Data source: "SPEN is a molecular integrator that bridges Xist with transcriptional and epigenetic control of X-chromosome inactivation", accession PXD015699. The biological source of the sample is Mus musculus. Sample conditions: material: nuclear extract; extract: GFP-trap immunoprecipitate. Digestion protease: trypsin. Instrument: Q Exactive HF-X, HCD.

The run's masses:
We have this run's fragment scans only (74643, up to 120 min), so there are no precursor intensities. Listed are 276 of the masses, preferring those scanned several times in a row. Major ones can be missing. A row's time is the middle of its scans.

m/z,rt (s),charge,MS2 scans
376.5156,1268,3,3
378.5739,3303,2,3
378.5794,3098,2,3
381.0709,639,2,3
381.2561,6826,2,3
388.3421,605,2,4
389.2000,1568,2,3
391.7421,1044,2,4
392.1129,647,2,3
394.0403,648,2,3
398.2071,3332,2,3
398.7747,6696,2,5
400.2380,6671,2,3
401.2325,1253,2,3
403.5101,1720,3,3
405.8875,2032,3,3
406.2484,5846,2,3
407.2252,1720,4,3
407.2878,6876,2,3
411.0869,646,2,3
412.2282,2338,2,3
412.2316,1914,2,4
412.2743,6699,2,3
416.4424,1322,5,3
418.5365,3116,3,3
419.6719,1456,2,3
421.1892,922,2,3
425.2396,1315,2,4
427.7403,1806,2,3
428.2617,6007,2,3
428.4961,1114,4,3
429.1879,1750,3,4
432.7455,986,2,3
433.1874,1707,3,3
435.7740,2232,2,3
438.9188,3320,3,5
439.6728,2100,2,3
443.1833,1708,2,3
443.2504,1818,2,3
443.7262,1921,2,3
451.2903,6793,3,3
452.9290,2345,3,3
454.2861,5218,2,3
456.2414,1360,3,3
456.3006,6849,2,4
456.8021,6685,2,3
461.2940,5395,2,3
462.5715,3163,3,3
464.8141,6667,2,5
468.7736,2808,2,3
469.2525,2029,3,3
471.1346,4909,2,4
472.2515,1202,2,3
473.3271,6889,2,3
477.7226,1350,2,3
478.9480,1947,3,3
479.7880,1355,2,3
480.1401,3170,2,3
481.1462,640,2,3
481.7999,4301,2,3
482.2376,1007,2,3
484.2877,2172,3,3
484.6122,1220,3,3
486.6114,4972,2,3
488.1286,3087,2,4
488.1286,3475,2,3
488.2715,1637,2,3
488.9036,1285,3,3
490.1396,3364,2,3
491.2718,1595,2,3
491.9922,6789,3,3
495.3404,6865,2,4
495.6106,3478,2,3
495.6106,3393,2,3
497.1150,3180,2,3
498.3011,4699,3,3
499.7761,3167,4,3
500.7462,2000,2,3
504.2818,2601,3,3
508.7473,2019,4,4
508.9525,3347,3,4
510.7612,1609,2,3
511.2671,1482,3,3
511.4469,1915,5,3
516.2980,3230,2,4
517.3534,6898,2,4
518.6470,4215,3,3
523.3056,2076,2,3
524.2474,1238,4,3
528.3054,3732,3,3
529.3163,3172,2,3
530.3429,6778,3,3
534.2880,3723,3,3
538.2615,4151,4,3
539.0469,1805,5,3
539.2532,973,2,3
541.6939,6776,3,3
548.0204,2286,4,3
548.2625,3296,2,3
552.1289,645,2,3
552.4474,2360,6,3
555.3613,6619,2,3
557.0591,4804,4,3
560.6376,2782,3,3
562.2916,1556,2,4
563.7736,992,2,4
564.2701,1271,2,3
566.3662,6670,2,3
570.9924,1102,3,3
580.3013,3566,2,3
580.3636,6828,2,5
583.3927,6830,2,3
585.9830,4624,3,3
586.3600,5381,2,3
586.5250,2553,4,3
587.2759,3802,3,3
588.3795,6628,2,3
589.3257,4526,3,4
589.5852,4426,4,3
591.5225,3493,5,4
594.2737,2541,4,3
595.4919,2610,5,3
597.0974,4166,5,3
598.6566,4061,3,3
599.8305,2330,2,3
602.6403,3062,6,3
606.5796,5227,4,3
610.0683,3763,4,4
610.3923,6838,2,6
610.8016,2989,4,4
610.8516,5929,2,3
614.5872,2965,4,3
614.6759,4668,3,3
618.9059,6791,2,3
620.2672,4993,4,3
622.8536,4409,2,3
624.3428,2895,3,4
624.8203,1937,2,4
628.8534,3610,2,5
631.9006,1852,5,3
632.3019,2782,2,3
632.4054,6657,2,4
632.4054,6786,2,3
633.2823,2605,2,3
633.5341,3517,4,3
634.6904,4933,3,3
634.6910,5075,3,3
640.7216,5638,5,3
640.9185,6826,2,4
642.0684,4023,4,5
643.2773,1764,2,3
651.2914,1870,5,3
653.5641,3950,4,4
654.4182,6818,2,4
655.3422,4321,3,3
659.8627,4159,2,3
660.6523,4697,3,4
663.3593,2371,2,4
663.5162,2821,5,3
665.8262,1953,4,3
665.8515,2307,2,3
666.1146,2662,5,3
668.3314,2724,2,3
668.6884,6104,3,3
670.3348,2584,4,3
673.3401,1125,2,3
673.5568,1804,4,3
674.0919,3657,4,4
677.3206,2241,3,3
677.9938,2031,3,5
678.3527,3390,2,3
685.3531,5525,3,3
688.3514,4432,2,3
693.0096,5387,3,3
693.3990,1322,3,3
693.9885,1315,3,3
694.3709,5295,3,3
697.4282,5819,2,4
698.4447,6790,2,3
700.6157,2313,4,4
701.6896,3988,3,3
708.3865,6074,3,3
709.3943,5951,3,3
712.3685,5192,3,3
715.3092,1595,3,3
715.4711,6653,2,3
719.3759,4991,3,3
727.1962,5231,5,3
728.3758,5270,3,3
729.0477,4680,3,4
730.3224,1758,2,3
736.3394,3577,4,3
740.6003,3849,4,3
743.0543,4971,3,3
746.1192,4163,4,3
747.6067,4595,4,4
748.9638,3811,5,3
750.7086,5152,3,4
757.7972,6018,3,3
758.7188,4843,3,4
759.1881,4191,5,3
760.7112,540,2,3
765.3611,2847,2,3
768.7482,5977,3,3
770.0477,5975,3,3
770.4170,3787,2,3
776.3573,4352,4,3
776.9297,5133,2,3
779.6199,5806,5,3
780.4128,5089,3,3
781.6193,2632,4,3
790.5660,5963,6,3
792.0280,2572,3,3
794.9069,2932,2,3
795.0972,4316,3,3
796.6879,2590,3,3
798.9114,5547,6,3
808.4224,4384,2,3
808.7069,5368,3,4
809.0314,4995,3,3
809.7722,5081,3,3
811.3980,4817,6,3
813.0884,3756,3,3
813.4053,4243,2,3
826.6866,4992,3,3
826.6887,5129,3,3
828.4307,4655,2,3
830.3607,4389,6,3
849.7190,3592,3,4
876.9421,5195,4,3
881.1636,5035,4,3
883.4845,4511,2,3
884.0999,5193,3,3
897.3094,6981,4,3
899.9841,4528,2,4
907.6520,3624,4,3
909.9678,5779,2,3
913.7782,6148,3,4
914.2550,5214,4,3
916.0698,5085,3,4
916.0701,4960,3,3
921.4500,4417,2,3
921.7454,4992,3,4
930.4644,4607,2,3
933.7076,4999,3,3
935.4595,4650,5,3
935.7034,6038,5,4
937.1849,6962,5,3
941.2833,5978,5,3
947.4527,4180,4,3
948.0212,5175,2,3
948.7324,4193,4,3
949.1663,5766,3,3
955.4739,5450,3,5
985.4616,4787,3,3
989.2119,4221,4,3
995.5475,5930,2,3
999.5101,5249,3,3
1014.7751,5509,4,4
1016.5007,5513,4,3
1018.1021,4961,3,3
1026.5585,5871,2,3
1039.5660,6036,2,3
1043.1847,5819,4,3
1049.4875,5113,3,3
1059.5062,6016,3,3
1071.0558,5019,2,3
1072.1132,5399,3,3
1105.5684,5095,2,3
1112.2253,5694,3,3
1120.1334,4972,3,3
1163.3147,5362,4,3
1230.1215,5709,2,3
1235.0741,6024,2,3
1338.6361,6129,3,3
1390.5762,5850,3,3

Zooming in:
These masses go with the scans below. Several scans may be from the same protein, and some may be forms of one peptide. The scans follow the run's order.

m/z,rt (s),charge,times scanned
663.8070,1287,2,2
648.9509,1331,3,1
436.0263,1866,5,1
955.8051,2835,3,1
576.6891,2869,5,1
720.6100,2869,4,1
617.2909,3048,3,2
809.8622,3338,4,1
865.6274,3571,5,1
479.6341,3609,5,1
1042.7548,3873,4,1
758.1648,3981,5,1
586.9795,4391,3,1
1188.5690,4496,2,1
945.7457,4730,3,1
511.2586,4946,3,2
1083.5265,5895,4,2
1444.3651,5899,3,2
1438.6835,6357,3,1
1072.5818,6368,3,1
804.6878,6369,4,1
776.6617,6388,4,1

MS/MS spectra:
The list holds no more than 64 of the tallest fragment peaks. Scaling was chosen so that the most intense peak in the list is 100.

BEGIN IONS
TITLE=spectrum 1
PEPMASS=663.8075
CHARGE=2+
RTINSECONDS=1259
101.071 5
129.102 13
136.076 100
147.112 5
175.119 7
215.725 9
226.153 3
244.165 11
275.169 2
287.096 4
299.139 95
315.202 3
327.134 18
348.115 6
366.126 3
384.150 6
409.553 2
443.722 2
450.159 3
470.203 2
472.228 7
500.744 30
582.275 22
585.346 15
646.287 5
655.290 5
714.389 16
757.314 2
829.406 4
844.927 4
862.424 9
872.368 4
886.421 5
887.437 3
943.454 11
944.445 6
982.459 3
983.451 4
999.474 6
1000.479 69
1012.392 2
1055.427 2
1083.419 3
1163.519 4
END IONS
Call: YYGGGN[Deamidated]EGGRAPK
Estimated probability: 99%
Alternatives: none
Peak assignments:
147.11: y1
244.17: y2
315.20: y3
585.35: y6
714.39: y7
829.41: y8
886.42: y9
443.72: y9^2
943.45: y10
472.23: y10^2
1000.48: y11
500.74: y11^2
582.28: y12^2
327.13: b2
384.15: b3
129.10: y1-H2O
226.15: y2-H2O
982.46: y11-H2O
983.45: y11-NH3
299.14: a2
655.29: parent-NH3^2
287.10: GGGN[Deamidated] internal
136.08: imm Y

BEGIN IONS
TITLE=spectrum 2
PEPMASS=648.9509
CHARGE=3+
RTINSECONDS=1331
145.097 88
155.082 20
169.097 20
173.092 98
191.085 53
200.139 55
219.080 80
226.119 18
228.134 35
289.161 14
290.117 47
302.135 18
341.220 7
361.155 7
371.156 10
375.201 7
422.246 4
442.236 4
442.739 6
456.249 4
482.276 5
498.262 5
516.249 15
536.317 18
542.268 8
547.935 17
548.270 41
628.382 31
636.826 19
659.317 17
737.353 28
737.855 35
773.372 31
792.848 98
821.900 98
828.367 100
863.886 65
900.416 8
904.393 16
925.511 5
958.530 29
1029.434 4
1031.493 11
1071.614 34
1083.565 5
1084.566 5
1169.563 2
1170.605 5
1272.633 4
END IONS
Call: M[Oxidation]AAAGGGGGGGRYYGGGNEGGR
Estimated probability: 60%
Alternatives: none
Peak assignments:
289.16: y3
1029.43: y10
792.85: y18^2
828.37: y19^2
863.89: y20^2
219.08: b2
290.12: b3
361.16: b4
155.08: b2-CH4SO
226.12: b3-CH4SO
191.09: a2

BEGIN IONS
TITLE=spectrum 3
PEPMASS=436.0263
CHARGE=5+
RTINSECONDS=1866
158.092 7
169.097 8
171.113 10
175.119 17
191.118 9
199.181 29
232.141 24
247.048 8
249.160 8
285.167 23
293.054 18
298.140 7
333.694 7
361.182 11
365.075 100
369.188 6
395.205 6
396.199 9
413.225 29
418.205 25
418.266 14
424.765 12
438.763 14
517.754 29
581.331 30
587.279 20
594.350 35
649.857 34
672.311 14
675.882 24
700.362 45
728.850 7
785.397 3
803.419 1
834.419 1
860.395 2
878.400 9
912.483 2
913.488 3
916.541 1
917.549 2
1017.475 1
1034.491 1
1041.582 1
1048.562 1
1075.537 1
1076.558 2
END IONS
Call: RQRQPPLLGDHPAEYGEGR
Estimated probability: 99%
Alternatives: none
Peak assignments:
175.12: y1
232.14: y2
361.18: y3
418.21: y4
878.40: y8
285.17: b2
333.69: b5^2
438.76: b7^2
581.33: b10^2
649.86: b11^2
158.09: y1-NH3
860.40: y8-H2O
298.14: PAE internal
413.23: QRQ internal

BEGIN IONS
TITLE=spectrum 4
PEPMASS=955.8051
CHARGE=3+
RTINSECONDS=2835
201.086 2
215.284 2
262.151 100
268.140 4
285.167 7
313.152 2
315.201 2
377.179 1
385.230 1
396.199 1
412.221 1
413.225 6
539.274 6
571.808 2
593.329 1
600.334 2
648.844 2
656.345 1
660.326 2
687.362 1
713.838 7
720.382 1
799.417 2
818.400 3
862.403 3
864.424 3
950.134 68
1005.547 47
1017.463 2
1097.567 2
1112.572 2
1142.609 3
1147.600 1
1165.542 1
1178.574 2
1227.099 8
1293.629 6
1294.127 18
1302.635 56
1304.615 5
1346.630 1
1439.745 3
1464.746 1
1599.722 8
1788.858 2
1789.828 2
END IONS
Call: QRQPPLLGDHPAEYGEGRGFPSVDSR
Estimated probability: 90%
Alternatives: none
Peak assignments:
262.15: y2
377.18: y3
660.33: y6
864.42: y8
539.27: y10^2
713.84: y13^2
862.40: y16^2
1178.57: y22^2
1227.10: y23^2
818.40: y23^3
285.17: b2
413.23: b3
1005.55: b9
1142.61: b10
571.81: b10^2
1439.75: b13
720.38: b13^2
1788.86: b16
1302.64: b24^2
268.14: b2-NH3
396.20: b3-NH3
1293.63: b24-H2O^2
1294.13: b24-NH3^2
385.23: a3
950.13: parent-NH3^3
201.09: AE internal
593.33: PPLLGD internal

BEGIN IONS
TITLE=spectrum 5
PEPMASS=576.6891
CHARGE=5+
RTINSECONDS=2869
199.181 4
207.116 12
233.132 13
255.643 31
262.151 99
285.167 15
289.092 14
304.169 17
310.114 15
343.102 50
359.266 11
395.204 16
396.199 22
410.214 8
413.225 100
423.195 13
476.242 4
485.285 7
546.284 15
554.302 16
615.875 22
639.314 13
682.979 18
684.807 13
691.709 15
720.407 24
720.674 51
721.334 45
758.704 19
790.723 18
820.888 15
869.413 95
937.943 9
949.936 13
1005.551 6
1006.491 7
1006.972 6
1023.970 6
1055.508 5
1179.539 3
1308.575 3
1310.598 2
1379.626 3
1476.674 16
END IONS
Compared with scan 4, this peptide measures about 14.02 Da heavier. Shared peaks include scan 4's b2, b3, b9 and y2. Moved by the same mass, divided by the ion's charge: that scan's y10^2 to 546.28, y16^2 to 869.41.
Call: QRQPPLLGDHPAEYGEGR[Methyl]GFPSVDSR
Estimated probability: 75%
Alternatives: none
Peak assignments:
262.15: y2
476.24: y4
546.28: y10^2
639.31: y12^2
820.89: y15^2
869.41: y16^2
937.94: y17^2
1023.97: y19^2
682.98: y19^3
720.67: y20^3
790.72: y22^3
285.17: b2
413.23: b3
207.12: b3^2
255.64: b4^2
304.17: b5^2
1005.55: b9
396.20: b3-NH3
310.11: GDH internal
423.20: LGDH internal

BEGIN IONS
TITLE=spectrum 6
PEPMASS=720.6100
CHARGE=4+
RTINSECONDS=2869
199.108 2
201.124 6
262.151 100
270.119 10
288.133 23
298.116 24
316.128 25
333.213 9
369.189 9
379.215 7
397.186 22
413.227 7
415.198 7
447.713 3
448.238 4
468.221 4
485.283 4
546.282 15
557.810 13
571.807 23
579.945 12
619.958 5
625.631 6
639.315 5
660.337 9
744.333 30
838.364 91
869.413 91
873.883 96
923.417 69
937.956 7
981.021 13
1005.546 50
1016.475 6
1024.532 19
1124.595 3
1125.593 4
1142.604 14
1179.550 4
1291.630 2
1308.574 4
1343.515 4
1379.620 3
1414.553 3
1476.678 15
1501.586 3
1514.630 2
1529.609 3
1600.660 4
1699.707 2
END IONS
Call: QRQPPLLGDHPAEYGEGR[Methyl]GFPSVDSR
Estimated probability: 35%
Alternatives: none
Peak assignments:
262.15: y2
660.34: y6
546.28: y10^2
639.32: y12^2
869.41: y16^2
579.95: y16^3
625.63: y17^3
413.23: b3
1005.55: b9
1142.60: b10
571.81: b10^2
1124.60: b10-H2O
1125.59: b10-H2O isotope

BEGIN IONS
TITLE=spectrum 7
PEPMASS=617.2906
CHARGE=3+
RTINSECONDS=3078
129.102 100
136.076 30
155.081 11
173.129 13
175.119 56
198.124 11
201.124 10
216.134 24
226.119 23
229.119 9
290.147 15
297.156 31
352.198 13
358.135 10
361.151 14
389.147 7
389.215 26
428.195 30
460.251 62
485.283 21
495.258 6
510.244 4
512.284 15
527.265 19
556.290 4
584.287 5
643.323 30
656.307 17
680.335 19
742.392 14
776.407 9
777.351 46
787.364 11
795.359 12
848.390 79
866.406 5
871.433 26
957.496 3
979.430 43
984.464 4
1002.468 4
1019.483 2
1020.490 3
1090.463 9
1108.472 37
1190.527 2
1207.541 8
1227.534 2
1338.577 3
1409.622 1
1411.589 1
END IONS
Call: SKPGAAMVEMAD[Dehydrated]GYAVDR
Estimated probability: 90%
Alternatives: none
Peak assignments:
175.12: y1
290.15: y2
389.22: y3
460.25: y4
680.34: y6
777.35: y7
848.39: y8
979.43: y9
1108.47: y10
1207.54: y11
1338.58: y12
1409.62: y13
216.13: b2
512.28: b6
643.32: b7
742.39: b8
871.43: b9
1002.47: b10
1090.46: y10-H2O
198.12: b2-H2O
352.20: b4-H2O
495.26: b6-NH3
984.46: b10-H2O
155.08: PG internal
201.12: VE-CO internal
226.12: PGA internal
229.12: VE internal
297.16: PGAA internal
389.15: AD[Dehydrated]GY internal
428.20: PGAAM internal
527.27: PGAAMV internal
136.08: imm Y

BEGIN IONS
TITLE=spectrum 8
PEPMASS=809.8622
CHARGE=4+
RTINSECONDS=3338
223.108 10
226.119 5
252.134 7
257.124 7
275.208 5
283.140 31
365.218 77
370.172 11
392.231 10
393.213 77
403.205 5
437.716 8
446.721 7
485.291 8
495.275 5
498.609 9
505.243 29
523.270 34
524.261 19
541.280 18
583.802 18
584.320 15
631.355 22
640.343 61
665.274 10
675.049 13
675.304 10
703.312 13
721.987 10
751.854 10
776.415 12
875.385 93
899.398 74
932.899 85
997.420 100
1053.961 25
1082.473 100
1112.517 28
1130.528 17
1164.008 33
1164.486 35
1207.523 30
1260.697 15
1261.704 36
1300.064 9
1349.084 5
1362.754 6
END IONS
Call: QPAIMPGQSYGLEDGSCSYKDFSESRNNR
Estimated probability: 90%
Alternatives: none
Peak assignments:
403.21: y3
505.24: y8^2
751.85: y12^2
875.39: y15^2
932.90: y16^2
997.42: y17^2
1053.96: y18^2
1082.47: y19^2
721.99: y19^3
1164.01: y20^2
1207.52: y21^2
1300.06: y23^2
899.40: y24^3
226.12: b2
541.28: b5
1130.53: b11
392.23: b4-H2O
393.21: b4-NH3
523.27: b5-H2O
524.26: b5-NH3
1112.52: b11-H2O
283.14: PGQ internal
370.17: PGQS internal

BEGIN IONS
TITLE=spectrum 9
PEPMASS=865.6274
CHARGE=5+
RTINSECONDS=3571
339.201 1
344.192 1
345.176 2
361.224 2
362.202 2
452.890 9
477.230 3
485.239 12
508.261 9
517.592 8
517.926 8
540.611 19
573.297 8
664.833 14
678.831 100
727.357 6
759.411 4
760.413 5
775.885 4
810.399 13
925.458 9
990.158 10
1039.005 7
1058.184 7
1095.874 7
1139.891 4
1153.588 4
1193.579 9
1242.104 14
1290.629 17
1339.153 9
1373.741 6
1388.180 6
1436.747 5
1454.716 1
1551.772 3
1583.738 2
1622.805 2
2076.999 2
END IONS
Call: RGPSRYGPQYGHPPPPPPPPDYGPHADSPVLMVYGLDQSK
Estimated probability: 90%
Alternatives: none
Peak assignments:
362.20: y3
477.23: y4
810.40: y7
1153.59: y10
1436.75: y13
1551.77: y14
1622.81: y15
2077.00: y19
1039.01: y19^2
1193.58: y22^2
1242.10: y23^2
1290.63: y24^2
1339.15: y25^2
925.46: y26^3
990.16: y28^3
678.83: b12^2
452.89: b12^3
727.36: b13^2
485.24: b13^3
775.89: b14^2
517.59: b14^3
344.19: y3-H2O
345.18: y3-NH3
517.93: b14^3 isotope

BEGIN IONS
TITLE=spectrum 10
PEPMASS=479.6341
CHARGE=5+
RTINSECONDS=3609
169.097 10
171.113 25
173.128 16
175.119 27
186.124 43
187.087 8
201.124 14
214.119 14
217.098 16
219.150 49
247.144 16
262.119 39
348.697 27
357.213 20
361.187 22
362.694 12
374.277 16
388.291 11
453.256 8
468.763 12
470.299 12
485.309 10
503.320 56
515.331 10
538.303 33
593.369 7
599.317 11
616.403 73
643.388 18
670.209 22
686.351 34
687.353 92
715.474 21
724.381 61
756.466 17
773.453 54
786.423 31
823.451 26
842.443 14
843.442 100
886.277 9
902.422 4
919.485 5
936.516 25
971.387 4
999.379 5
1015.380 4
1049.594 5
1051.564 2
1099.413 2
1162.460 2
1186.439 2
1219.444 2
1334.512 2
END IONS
Call: M[Oxidation]NCDRVFNVFCLYGNVEKVK
Estimated probability: 90%
Alternatives: none
Peak assignments:
374.28: y3
503.32: y4
773.45: y7
936.52: y8
468.76: y8^2
1049.59: y9
485.31: y4-H2O
919.49: y8-NH3
Another precursor seems to contribute: LGVSFSFAK, charge 2, m/z 478.27; its peaks: b2 171.11, b4 357.21, y5 599.32, y6 686.35, y8 842.44

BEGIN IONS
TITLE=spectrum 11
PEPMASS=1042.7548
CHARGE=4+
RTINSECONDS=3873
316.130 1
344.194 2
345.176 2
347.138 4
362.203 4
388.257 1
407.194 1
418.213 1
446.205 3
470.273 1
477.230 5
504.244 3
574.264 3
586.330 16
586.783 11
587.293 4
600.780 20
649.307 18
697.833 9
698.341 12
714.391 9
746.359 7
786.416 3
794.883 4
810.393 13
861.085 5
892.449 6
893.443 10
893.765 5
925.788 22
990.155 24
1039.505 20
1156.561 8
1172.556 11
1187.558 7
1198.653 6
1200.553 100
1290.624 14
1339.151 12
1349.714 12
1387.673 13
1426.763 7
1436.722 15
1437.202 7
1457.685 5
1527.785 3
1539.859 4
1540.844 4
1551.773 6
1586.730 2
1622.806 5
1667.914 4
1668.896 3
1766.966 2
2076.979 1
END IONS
Compared with scan 9, this peptide measures about 156.11 Da lighter. The peaks in common include scan 9's y3, y4, y7, y14, y15, y24^2, y25^2 and y28^3. Shifted by that mass, divided by the ion's charge: scan 9's b12^2 to 600.78 (b11^2 here), b13^2 to 649.31 (b12^2 here), b14^2 to 697.83 (b13^2 here).
Call: GPSRYGPQYGHPPPPPPPPDYGPHADSPVLMVYGLDQSK
Estimated probability: 90%
Alternatives: none
Peak assignments:
362.20: y3
477.23: y4
810.39: y7
1349.71: y12
1551.77: y14
1622.81: y15
587.29: y16^3
1290.62: y24^2
1339.15: y25^2
1387.67: y26^2
990.16: y28^3
1200.55: b11
600.78: b11^2
649.31: b12^2
697.83: b13^2
746.36: b14^2
794.88: b15^2
344.19: y3-H2O
345.18: y3-NH3
1172.56: a11
407.19: PPPD internal
446.21: YGPQ internal
504.24: PPPPD internal

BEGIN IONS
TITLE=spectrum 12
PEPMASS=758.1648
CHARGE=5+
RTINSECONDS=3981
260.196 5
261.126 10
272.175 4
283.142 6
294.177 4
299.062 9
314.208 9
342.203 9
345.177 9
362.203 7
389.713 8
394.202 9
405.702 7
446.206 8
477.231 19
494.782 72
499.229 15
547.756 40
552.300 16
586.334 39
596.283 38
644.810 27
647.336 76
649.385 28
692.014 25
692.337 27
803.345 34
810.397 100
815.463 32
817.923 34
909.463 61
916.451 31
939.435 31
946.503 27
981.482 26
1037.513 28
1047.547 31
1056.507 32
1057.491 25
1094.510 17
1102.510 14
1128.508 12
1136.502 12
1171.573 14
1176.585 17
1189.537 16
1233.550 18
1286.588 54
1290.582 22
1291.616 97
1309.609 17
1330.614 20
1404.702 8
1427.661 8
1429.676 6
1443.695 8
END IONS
Relative to scan 11, the neutral mass is about 381.20 Da lighter. Shared peaks include scan 11's y3, y4 and y7.
Call: YGPQYGHPPPPPPPPDYGPHADSPVLM[Oxidation]VYGLDQSK
Estimated probability: 90%
Alternatives: none
Peak assignments:
362.20: y3
477.23: y4
647.34: y6
810.40: y7
405.70: y7^2
909.46: y8
1056.51: y9
446.21: b4
803.35: b7
499.23: b9^2
1094.51: b10
547.76: b10^2
596.28: b11^2
644.81: b12^2
1309.61: b25^2
345.18: y3-NH3
283.14: GPQ internal

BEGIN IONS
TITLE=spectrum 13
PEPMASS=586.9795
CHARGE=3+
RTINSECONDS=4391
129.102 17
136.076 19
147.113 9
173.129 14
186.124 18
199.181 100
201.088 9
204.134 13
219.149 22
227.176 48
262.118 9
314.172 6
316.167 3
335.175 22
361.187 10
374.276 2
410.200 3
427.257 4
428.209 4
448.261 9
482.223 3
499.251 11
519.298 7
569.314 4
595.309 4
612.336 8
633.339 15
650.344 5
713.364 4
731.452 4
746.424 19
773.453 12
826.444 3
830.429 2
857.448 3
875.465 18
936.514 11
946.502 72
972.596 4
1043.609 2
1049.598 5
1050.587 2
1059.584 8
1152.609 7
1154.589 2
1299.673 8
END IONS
Relative to scan 10, this peptide measures about 635.22 Da lighter. The peaks in common include that scan's y3, y7, y8 and y9.
Call: VFNVFCLYGNVEKVK
Estimated probability: 99%
Alternatives: none
Peak assignments:
147.11: y1
374.28: y3
773.45: y7
936.51: y8
1049.60: y9
1152.61: y10
1299.67: y11
650.34: y11^2
830.43: y14^2
361.19: b3
129.10: y1-H2O
219.15: a2
136.08: imm Y
Another precursor seems to contribute: LLAELNAIMGK, charge 2, m/z 586.84; its peaks: y2 204.13, b2 227.18, y3 335.18, b4 427.26, y4 448.26, y5 519.30, y6 633.34, y7 746.42, y8 875.47, y9 946.50, y10 1059.58

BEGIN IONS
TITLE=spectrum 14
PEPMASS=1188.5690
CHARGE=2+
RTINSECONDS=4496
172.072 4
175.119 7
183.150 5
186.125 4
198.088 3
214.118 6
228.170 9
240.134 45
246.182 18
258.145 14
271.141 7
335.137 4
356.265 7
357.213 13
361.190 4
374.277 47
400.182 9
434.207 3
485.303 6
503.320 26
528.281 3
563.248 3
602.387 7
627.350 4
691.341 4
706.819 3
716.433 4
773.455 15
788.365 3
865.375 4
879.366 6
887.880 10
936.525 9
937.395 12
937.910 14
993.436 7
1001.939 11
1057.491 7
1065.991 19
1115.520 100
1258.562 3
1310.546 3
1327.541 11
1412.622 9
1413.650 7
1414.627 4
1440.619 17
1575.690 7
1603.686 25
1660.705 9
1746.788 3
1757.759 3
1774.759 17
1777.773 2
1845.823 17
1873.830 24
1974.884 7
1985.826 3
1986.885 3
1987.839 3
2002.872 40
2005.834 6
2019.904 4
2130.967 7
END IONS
Call: M[Oxidation]NCD[Dehydrated]RVFNVFCLYGNVEKVK
Estimated probability: 35%
Alternatives: none
Peak assignments:
246.18: y2
374.28: y3
503.32: y4
602.39: y5
716.43: y6
773.46: y7
936.53: y8
1327.54: b11
1440.62: b12
1603.69: b13
1660.71: b14
1774.76: b15
887.88: b15^2
1873.83: b16
2002.87: b17
1001.94: b17^2
2130.97: b18
1065.99: b18^2
1115.52: b19^2
228.17: y2-H2O
356.27: y3-H2O
485.30: y4-H2O
198.09: b2-CH4SO
879.37: b15-NH3^2
1985.83: b17-NH3
993.44: b17-NH3^2
1575.69: a13
1845.82: a16
1974.88: a17
172.07: GN internal
186.13: NV-CO internal
214.12: NV internal
240.13: EK-H2O internal
258.15: EK internal
271.14: GNV internal
335.14: YGN internal
357.21: VEK internal
361.19: VFN internal
400.18: GNVE internal
434.21: YGNV internal

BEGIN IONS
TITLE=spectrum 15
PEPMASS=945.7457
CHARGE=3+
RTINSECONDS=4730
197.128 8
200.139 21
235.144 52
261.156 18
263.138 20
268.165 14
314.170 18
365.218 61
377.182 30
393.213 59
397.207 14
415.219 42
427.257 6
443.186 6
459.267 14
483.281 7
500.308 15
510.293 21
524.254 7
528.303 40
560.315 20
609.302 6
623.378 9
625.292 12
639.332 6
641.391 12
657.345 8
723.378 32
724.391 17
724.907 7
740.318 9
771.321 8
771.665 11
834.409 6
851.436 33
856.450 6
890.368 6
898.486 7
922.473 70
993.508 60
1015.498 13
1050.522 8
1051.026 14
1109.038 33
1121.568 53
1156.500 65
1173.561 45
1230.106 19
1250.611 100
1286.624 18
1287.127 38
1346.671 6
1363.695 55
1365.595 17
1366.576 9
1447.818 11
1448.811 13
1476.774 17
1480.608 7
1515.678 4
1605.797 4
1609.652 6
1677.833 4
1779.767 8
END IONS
Call: [Gln->pyro-Glu]-QPAIMPGQSYGLEDGSCSYKDFSESR
Estimated probability: 90%
Alternatives: none
Peak assignments:
625.29: y5
740.32: y6
1365.60: y12
1480.61: y13
1609.65: y14
1779.77: y16
890.37: y16^2
1156.50: y21^2
393.21: b4
524.25: b5
365.22: a4

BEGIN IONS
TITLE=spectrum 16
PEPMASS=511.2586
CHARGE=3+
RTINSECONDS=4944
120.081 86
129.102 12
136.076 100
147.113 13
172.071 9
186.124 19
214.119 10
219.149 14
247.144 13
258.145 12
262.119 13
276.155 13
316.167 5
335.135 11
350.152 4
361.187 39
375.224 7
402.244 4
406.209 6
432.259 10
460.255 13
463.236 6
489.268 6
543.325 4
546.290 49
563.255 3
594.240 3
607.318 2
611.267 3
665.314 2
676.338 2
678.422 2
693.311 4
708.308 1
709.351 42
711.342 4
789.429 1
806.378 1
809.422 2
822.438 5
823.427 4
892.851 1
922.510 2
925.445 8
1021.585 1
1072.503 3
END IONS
Against scan 13, this peptide measures about 227.16 Da lighter. Shared peaks include that scan's b3 and y1. Moved by the same mass: scan 13's y7 to 546.29 (y5 here), y8 to 709.35 (y6 here), y9 to 822.44 (y7 here), y10 to 925.45 (y8 here), y11 to 1072.50 (y9 here).
Call: VFNVFCLYGNVEK
Estimated probability: 99%
Alternatives: none
Peak assignments:
147.11: y1
276.16: y2
375.22: y3
489.27: y4
546.29: y5
709.35: y6
822.44: y7
925.45: y8
1072.50: y9
247.14: b2
361.19: b3
460.26: b4
607.32: b5
129.10: y1-H2O
258.15: y2-H2O
693.31: b6-NH3
219.15: a2
432.26: a4
172.07: GN internal
186.12: NV-CO internal
214.12: NV internal
262.12: FN internal
335.14: YGN internal
350.15: VFC internal
463.24: VFCL internal
120.08: imm F
136.08: imm Y

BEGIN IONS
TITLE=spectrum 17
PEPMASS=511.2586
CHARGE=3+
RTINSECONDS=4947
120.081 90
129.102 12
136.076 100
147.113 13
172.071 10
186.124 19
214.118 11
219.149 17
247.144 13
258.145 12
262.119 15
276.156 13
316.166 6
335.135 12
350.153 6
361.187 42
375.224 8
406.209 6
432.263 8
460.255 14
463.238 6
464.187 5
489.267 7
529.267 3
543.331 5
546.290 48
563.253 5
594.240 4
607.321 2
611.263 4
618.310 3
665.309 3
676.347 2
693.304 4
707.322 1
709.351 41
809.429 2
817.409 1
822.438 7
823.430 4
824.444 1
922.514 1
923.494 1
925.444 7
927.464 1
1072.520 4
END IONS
The same precursor as scan 16 and at about the same time. Shared peaks include scan 16's y2, y3, y4, y5, y6, y7, y8 and y9.
Call: VFNVFCLYGNVEK
Estimated probability: 99%
Alternatives: none
Peak assignments:
147.11: y1
276.16: y2
375.22: y3
489.27: y4
546.29: y5
709.35: y6
822.44: y7
925.44: y8
1072.52: y9
247.14: b2
361.19: b3
460.26: b4
607.32: b5
129.10: y1-H2O
258.15: y2-H2O
529.27: y5-NH3
693.30: b6-NH3
219.15: a2
432.26: a4
172.07: GN internal
186.12: NV-CO internal
214.12: NV internal
262.12: FN internal
335.14: YGN internal
350.15: VFC internal
463.24: VFCL internal
120.08: imm F
136.08: imm Y

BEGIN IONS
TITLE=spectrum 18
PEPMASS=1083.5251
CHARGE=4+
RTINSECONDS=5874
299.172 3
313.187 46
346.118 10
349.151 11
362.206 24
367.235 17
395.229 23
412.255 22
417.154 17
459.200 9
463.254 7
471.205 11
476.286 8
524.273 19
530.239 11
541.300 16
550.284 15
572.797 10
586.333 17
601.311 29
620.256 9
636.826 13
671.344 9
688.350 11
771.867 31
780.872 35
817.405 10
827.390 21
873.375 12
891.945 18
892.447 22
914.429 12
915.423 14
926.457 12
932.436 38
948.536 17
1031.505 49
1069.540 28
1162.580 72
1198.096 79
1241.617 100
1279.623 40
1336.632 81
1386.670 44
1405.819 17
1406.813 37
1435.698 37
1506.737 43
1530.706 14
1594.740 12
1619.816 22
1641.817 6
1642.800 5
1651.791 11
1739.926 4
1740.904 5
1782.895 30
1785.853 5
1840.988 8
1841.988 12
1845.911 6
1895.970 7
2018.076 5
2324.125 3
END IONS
Call: QALVEFEDVLGACNAVNYAADNQIYIAGHPAFVNYSTSQK
Estimated probability: 99%
Alternatives: none
Peak assignments:
362.21: y3
463.25: y4
550.28: y5
827.39: y7
926.46: y8
1241.62: y11
1435.70: y13
1506.74: y14
1619.82: y15
1782.90: y16
891.95: y16^2
1895.97: y17
1069.54: y19^2
2324.13: y21
1162.58: y21^2
1198.10: y22^2
1279.62: y23^2
1336.63: y24^2
313.19: b3
412.26: b4
541.30: b5
817.41: b7
932.44: b8
1031.51: b9
395.23: b4-NH3
524.27: b5-NH3
671.34: b6-NH3
914.43: b8-H2O
346.12: GACN internal
349.15: NYA internal
892.45: y16^2 isotope

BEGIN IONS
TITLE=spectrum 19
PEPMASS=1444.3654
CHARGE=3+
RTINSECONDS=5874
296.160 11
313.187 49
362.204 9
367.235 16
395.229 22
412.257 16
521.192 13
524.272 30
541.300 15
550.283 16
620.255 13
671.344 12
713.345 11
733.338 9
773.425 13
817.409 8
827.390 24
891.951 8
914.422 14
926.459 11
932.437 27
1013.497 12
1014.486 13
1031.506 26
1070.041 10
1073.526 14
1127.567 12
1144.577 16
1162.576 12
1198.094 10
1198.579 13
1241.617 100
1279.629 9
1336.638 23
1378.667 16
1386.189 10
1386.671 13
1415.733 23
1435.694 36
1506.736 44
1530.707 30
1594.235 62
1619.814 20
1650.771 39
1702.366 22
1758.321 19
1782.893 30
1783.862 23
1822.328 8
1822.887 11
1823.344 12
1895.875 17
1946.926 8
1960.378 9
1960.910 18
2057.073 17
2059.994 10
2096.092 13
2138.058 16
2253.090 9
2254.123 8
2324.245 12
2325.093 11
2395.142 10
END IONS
Same neutral mass as scan 18, in a different charge state and at about the same time. Recurring here: scan 18's y14, y15, y16, y16^2, y21^2, y22^2, y23^2 and y24^2.
Call: QALVEFEDVLGACNAVNYAADNQIYIAGHPAFVNYSTSQK
Estimated probability: 99%
Alternatives: none
Peak assignments:
362.20: y3
550.28: y5
713.35: y6
827.39: y7
926.46: y8
1073.53: y9
1241.62: y11
1378.67: y12
1435.69: y13
1506.74: y14
1619.81: y15
1782.89: y16
891.95: y16^2
2138.06: y19
2253.09: y20
1162.58: y21^2
2395.14: y22
1198.09: y22^2
1279.63: y23^2
1336.64: y24^2
1386.19: y25^2
1650.77: y31^2
1822.33: y34^2
1895.88: y35^2
1960.38: y36^2
313.19: b3
412.26: b4
541.30: b5
817.41: b7
932.44: b8
1031.51: b9
1144.58: b10
1594.24: b30^2
296.16: b3-NH3
395.23: b4-NH3
524.27: b5-NH3
671.34: b6-NH3
914.42: b8-H2O
1013.50: b9-H2O
1014.49: b9-NH3
1127.57: b10-NH3

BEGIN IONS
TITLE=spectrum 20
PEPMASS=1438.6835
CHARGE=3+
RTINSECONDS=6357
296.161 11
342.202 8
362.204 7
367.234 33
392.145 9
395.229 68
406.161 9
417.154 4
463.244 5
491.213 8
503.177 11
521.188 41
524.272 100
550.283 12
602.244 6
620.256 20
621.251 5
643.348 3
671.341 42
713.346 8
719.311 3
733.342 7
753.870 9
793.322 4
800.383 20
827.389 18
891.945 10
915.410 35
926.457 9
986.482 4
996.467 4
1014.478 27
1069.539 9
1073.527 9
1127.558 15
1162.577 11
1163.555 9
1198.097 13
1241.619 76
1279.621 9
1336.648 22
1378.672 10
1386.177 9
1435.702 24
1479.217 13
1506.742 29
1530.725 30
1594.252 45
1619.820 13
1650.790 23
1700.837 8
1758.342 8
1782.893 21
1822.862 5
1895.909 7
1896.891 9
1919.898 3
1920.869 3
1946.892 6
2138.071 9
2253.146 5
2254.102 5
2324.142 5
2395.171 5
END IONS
Relative to scan 18, the neutral mass is about 17.04 Da lighter. Shared peaks include scan 18's y16, y16^2, y19^2, y21, y21^2, y22^2, y23^2 and y24^2. Moved by the same mass: scan 18's b8 to 915.41, b9 to 1014.48.
Call: [Gln->pyro-Glu]-QALVEFEDVLGACNAVNYAADNQIYIAGHPAFVNYSTSQK
Estimated probability: 99%
Alternatives: none
Peak assignments:
362.20: y3
550.28: y5
713.35: y6
827.39: y7
926.46: y8
1073.53: y9
1241.62: y11
1378.67: y12
1435.70: y13
1506.74: y14
753.87: y14^2
1619.82: y15
1782.89: y16
891.95: y16^2
2138.07: y19
1069.54: y19^2
2324.14: y21
1162.58: y21^2
2395.17: y22
1198.10: y22^2
1279.62: y23^2
1336.65: y24^2
1386.18: y25^2
1594.25: y30^2
1650.79: y31^2
1895.91: y35^2
296.16: b3
395.23: b4
524.27: b5
671.34: b6
800.38: b7
915.41: b8
1014.48: b9
1127.56: b10
1919.90: b18
996.47: b9-H2O
367.23: a4
643.35: a6
986.48: a9
342.20: LVE internal
392.15: FED internal
406.16: EFE internal
491.21: FEDV internal
521.19: EFED internal

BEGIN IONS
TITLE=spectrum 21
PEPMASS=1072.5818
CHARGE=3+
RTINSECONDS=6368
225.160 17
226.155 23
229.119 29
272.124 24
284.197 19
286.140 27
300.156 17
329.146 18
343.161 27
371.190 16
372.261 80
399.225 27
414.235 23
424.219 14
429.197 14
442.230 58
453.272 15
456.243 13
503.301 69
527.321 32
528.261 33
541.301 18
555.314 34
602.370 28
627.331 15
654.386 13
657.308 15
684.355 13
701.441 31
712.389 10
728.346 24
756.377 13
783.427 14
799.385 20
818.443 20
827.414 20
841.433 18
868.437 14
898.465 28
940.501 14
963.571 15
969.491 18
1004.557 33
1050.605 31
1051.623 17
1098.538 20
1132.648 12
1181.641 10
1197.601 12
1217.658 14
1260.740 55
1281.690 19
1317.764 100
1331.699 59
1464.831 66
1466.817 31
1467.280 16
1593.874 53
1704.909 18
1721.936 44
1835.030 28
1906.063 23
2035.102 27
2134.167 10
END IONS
Call: GLIDGVVEADLVEALQEFGPISYVVVMPKK
Estimated probability: 99%
Alternatives: none
Peak assignments:
372.26: y3
503.30: y4
602.37: y5
701.44: y6
963.57: y8
1050.61: y9
1260.74: y11
1317.76: y12
1464.83: y13
1593.87: y14
1721.94: y15
1835.03: y16
1906.06: y17
2035.10: y18
2134.17: y19
1281.69: y23^2
284.20: b3
399.23: b4
456.24: b5
555.31: b6
654.39: b7
783.43: b8
969.49: b10
1181.64: b12
1704.91: y15-NH3
527.32: a6
226.16: PK internal
229.12: ID internal
272.12: DGV internal
286.14: IDG internal
300.16: VEA internal
371.19: LQE internal
429.20: EADL internal
442.23: EALQ internal

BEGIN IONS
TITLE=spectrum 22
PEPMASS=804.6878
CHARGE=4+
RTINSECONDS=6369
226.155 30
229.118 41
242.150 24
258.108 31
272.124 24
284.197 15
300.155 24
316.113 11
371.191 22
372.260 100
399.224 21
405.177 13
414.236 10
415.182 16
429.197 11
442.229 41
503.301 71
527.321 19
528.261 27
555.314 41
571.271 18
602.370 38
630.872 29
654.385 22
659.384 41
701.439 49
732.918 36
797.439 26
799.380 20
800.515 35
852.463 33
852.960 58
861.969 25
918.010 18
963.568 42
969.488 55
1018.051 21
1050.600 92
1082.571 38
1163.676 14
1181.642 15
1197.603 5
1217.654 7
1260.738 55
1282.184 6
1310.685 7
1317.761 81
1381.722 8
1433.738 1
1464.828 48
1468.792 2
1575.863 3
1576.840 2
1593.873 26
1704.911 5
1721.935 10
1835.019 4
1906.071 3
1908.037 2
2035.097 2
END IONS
Same neutral mass as scan 21, at another charge and at about the same time. Shared peaks include scan 21's y9, y11, y12, y13, y14, y15, y16 and y18.
Call: GLIDGVVEADLVEALQEFGPISYVVVMPKK
Estimated probability: 99%
Alternatives: none
Peak assignments:
372.26: y3
503.30: y4
602.37: y5
701.44: y6
963.57: y8
1050.60: y9
1163.68: y10
1260.74: y11
630.87: y11^2
1317.76: y12
659.38: y12^2
1464.83: y13
732.92: y13^2
1593.87: y14
797.44: y14^2
1721.94: y15
1835.02: y16
918.01: y16^2
2035.10: y18
1018.05: y18^2
284.20: b3
399.22: b4
555.31: b6
654.39: b7
969.49: b10
1082.57: b11
1181.64: b12
1310.69: b13
1381.72: b14
1575.86: y14-H2O
1576.84: y14-NH3
1704.91: y15-NH3
852.46: y15-H2O^2
852.96: y15-NH3^2
527.32: a6
226.16: PK internal
229.12: ID internal
242.15: LQ internal
258.11: QE internal
272.12: DGV internal
300.16: VEA internal
316.11: EAD internal
371.19: LQE internal
405.18: QEF internal
415.18: VEAD internal
429.20: EADL internal
442.23: EALQ internal

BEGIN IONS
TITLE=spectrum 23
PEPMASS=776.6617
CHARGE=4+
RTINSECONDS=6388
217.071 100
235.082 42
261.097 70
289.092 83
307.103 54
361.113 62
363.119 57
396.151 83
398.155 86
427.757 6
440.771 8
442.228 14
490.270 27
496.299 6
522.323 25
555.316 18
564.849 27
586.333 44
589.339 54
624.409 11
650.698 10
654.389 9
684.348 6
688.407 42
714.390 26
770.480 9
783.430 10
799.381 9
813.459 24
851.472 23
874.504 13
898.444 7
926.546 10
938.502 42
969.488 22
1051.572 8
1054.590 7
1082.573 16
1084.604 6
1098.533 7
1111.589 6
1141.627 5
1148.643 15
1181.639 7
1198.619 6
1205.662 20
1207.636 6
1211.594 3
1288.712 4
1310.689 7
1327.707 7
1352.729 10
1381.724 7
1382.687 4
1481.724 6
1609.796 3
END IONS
Compared with scan 22, the neutral mass is about 112.10 Da lighter. The peaks in common include that scan's b6, b7, b10, b11, b12, b13 and b14. Moved by the same mass: scan 22's y5 to 490.27 (y4 here), y6 to 589.34 (y5 here), y8 to 851.47 (y7 here), y9 to 938.50 (y8 here), y11 to 1148.64 (y10 here).
Call: GLIDGVVEADLVEALQEFGPISYVVVM[Oxidation]PK
Estimated probability: 99%
Alternatives: none
Peak assignments:
490.27: y4
589.34: y5
688.41: y6
851.47: y7
938.50: y8
1148.64: y10
1205.66: y11
1352.73: y12
555.32: b6
654.39: b7
783.43: b8
969.49: b10
1082.57: b11
1181.64: b12
1310.69: b13
1381.72: b14
624.41: y6-CH4SO
874.50: y8-CH4SO
442.23: EALQ internal

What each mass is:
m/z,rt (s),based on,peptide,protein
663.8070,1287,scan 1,YYGGGN[Deamidated]EGGRAPK,Hnrnpl
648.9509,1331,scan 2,M[Oxidation]AAAGGGGGGGRYYGGGNEGGR (uncertain),"Hnrnpl, if the peptide is right"
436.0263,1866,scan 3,RQRQPPLLGDHPAEYGEGR,a variant or close relative of Hnrnpl
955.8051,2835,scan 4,QRQPPLLGDHPAEYGEGRGFPSVDSR,a variant or close relative of Hnrnpl
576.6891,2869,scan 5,QRQPPLLGDHPAEYGEGR[Methyl]GFPSVDSR (uncertain),"a variant or close relative of Hnrnpl, if the peptide is right"
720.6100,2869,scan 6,QRQPPLLGDHPAEYGEGR[Methyl]GFPSVDSR (only a guess),"a variant or close relative of Hnrnpl, if the peptide is right"
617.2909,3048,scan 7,SKPGAAMVEMAD[Dehydrated]GYAVDR,Hnrnpl
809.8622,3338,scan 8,QPAIMPGQSYGLEDGSCSYKDFSESRNNR,Hnrnpl
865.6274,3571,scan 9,RGPSRYGPQYGHPPPPPPPPDYGPHADSPVLMVYGLDQSK,Hnrnpl
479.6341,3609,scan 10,M[Oxidation]NCDRVFNVFCLYGNVEKVK,Hnrnpl
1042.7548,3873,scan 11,GPSRYGPQYGHPPPPPPPPDYGPHADSPVLMVYGLDQSK,Hnrnpl
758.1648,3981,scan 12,YGPQYGHPPPPPPPPDYGPHADSPVLM[Oxidation]VYGLDQSK,Hnrnpl
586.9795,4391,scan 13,VFNVFCLYGNVEKVK,Hnrnpl
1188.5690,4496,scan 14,M[Oxidation]NCD[Dehydrated]RVFNVFCLYGNVEKVK (only a guess),"Hnrnpl, if the peptide is right"
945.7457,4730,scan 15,[Gln->pyro-Glu]-QPAIMPGQSYGLEDGSCSYKDFSESR,Hnrnpl
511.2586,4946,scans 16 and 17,VFNVFCLYGNVEK,Hnrnpl
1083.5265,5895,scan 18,QALVEFEDVLGACNAVNYAADNQIYIAGHPAFVNYSTSQK,Hnrnpl
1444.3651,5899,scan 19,QALVEFEDVLGACNAVNYAADNQIYIAGHPAFVNYSTSQK,Hnrnpl
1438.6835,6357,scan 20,[Gln->pyro-Glu]-QALVEFEDVLGACNAVNYAADNQIYIAGHPAFVNYSTSQK,Hnrnpl
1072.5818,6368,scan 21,GLIDGVVEADLVEALQEFGPISYVVVMPKK,Hnrnpl
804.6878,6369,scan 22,GLIDGVVEADLVEALQEFGPISYVVVMPKK,Hnrnpl
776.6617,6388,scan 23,GLIDGVVEADLVEALQEFGPISYVVVM[Oxidation]PK,Hnrnpl

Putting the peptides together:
- Scans 1, 3, 4, 7, 8, 9, 10, 11, 12, 13, 15, 16, 17, 18, 19, 20, 21, 22 and 23: 15 peptides of Heterogeneous nuclear ribonucleoprotein L (Hnrnpl, Q8R081) or of its close relatives. Scans 2, 5, 6 and 14 may belong here too.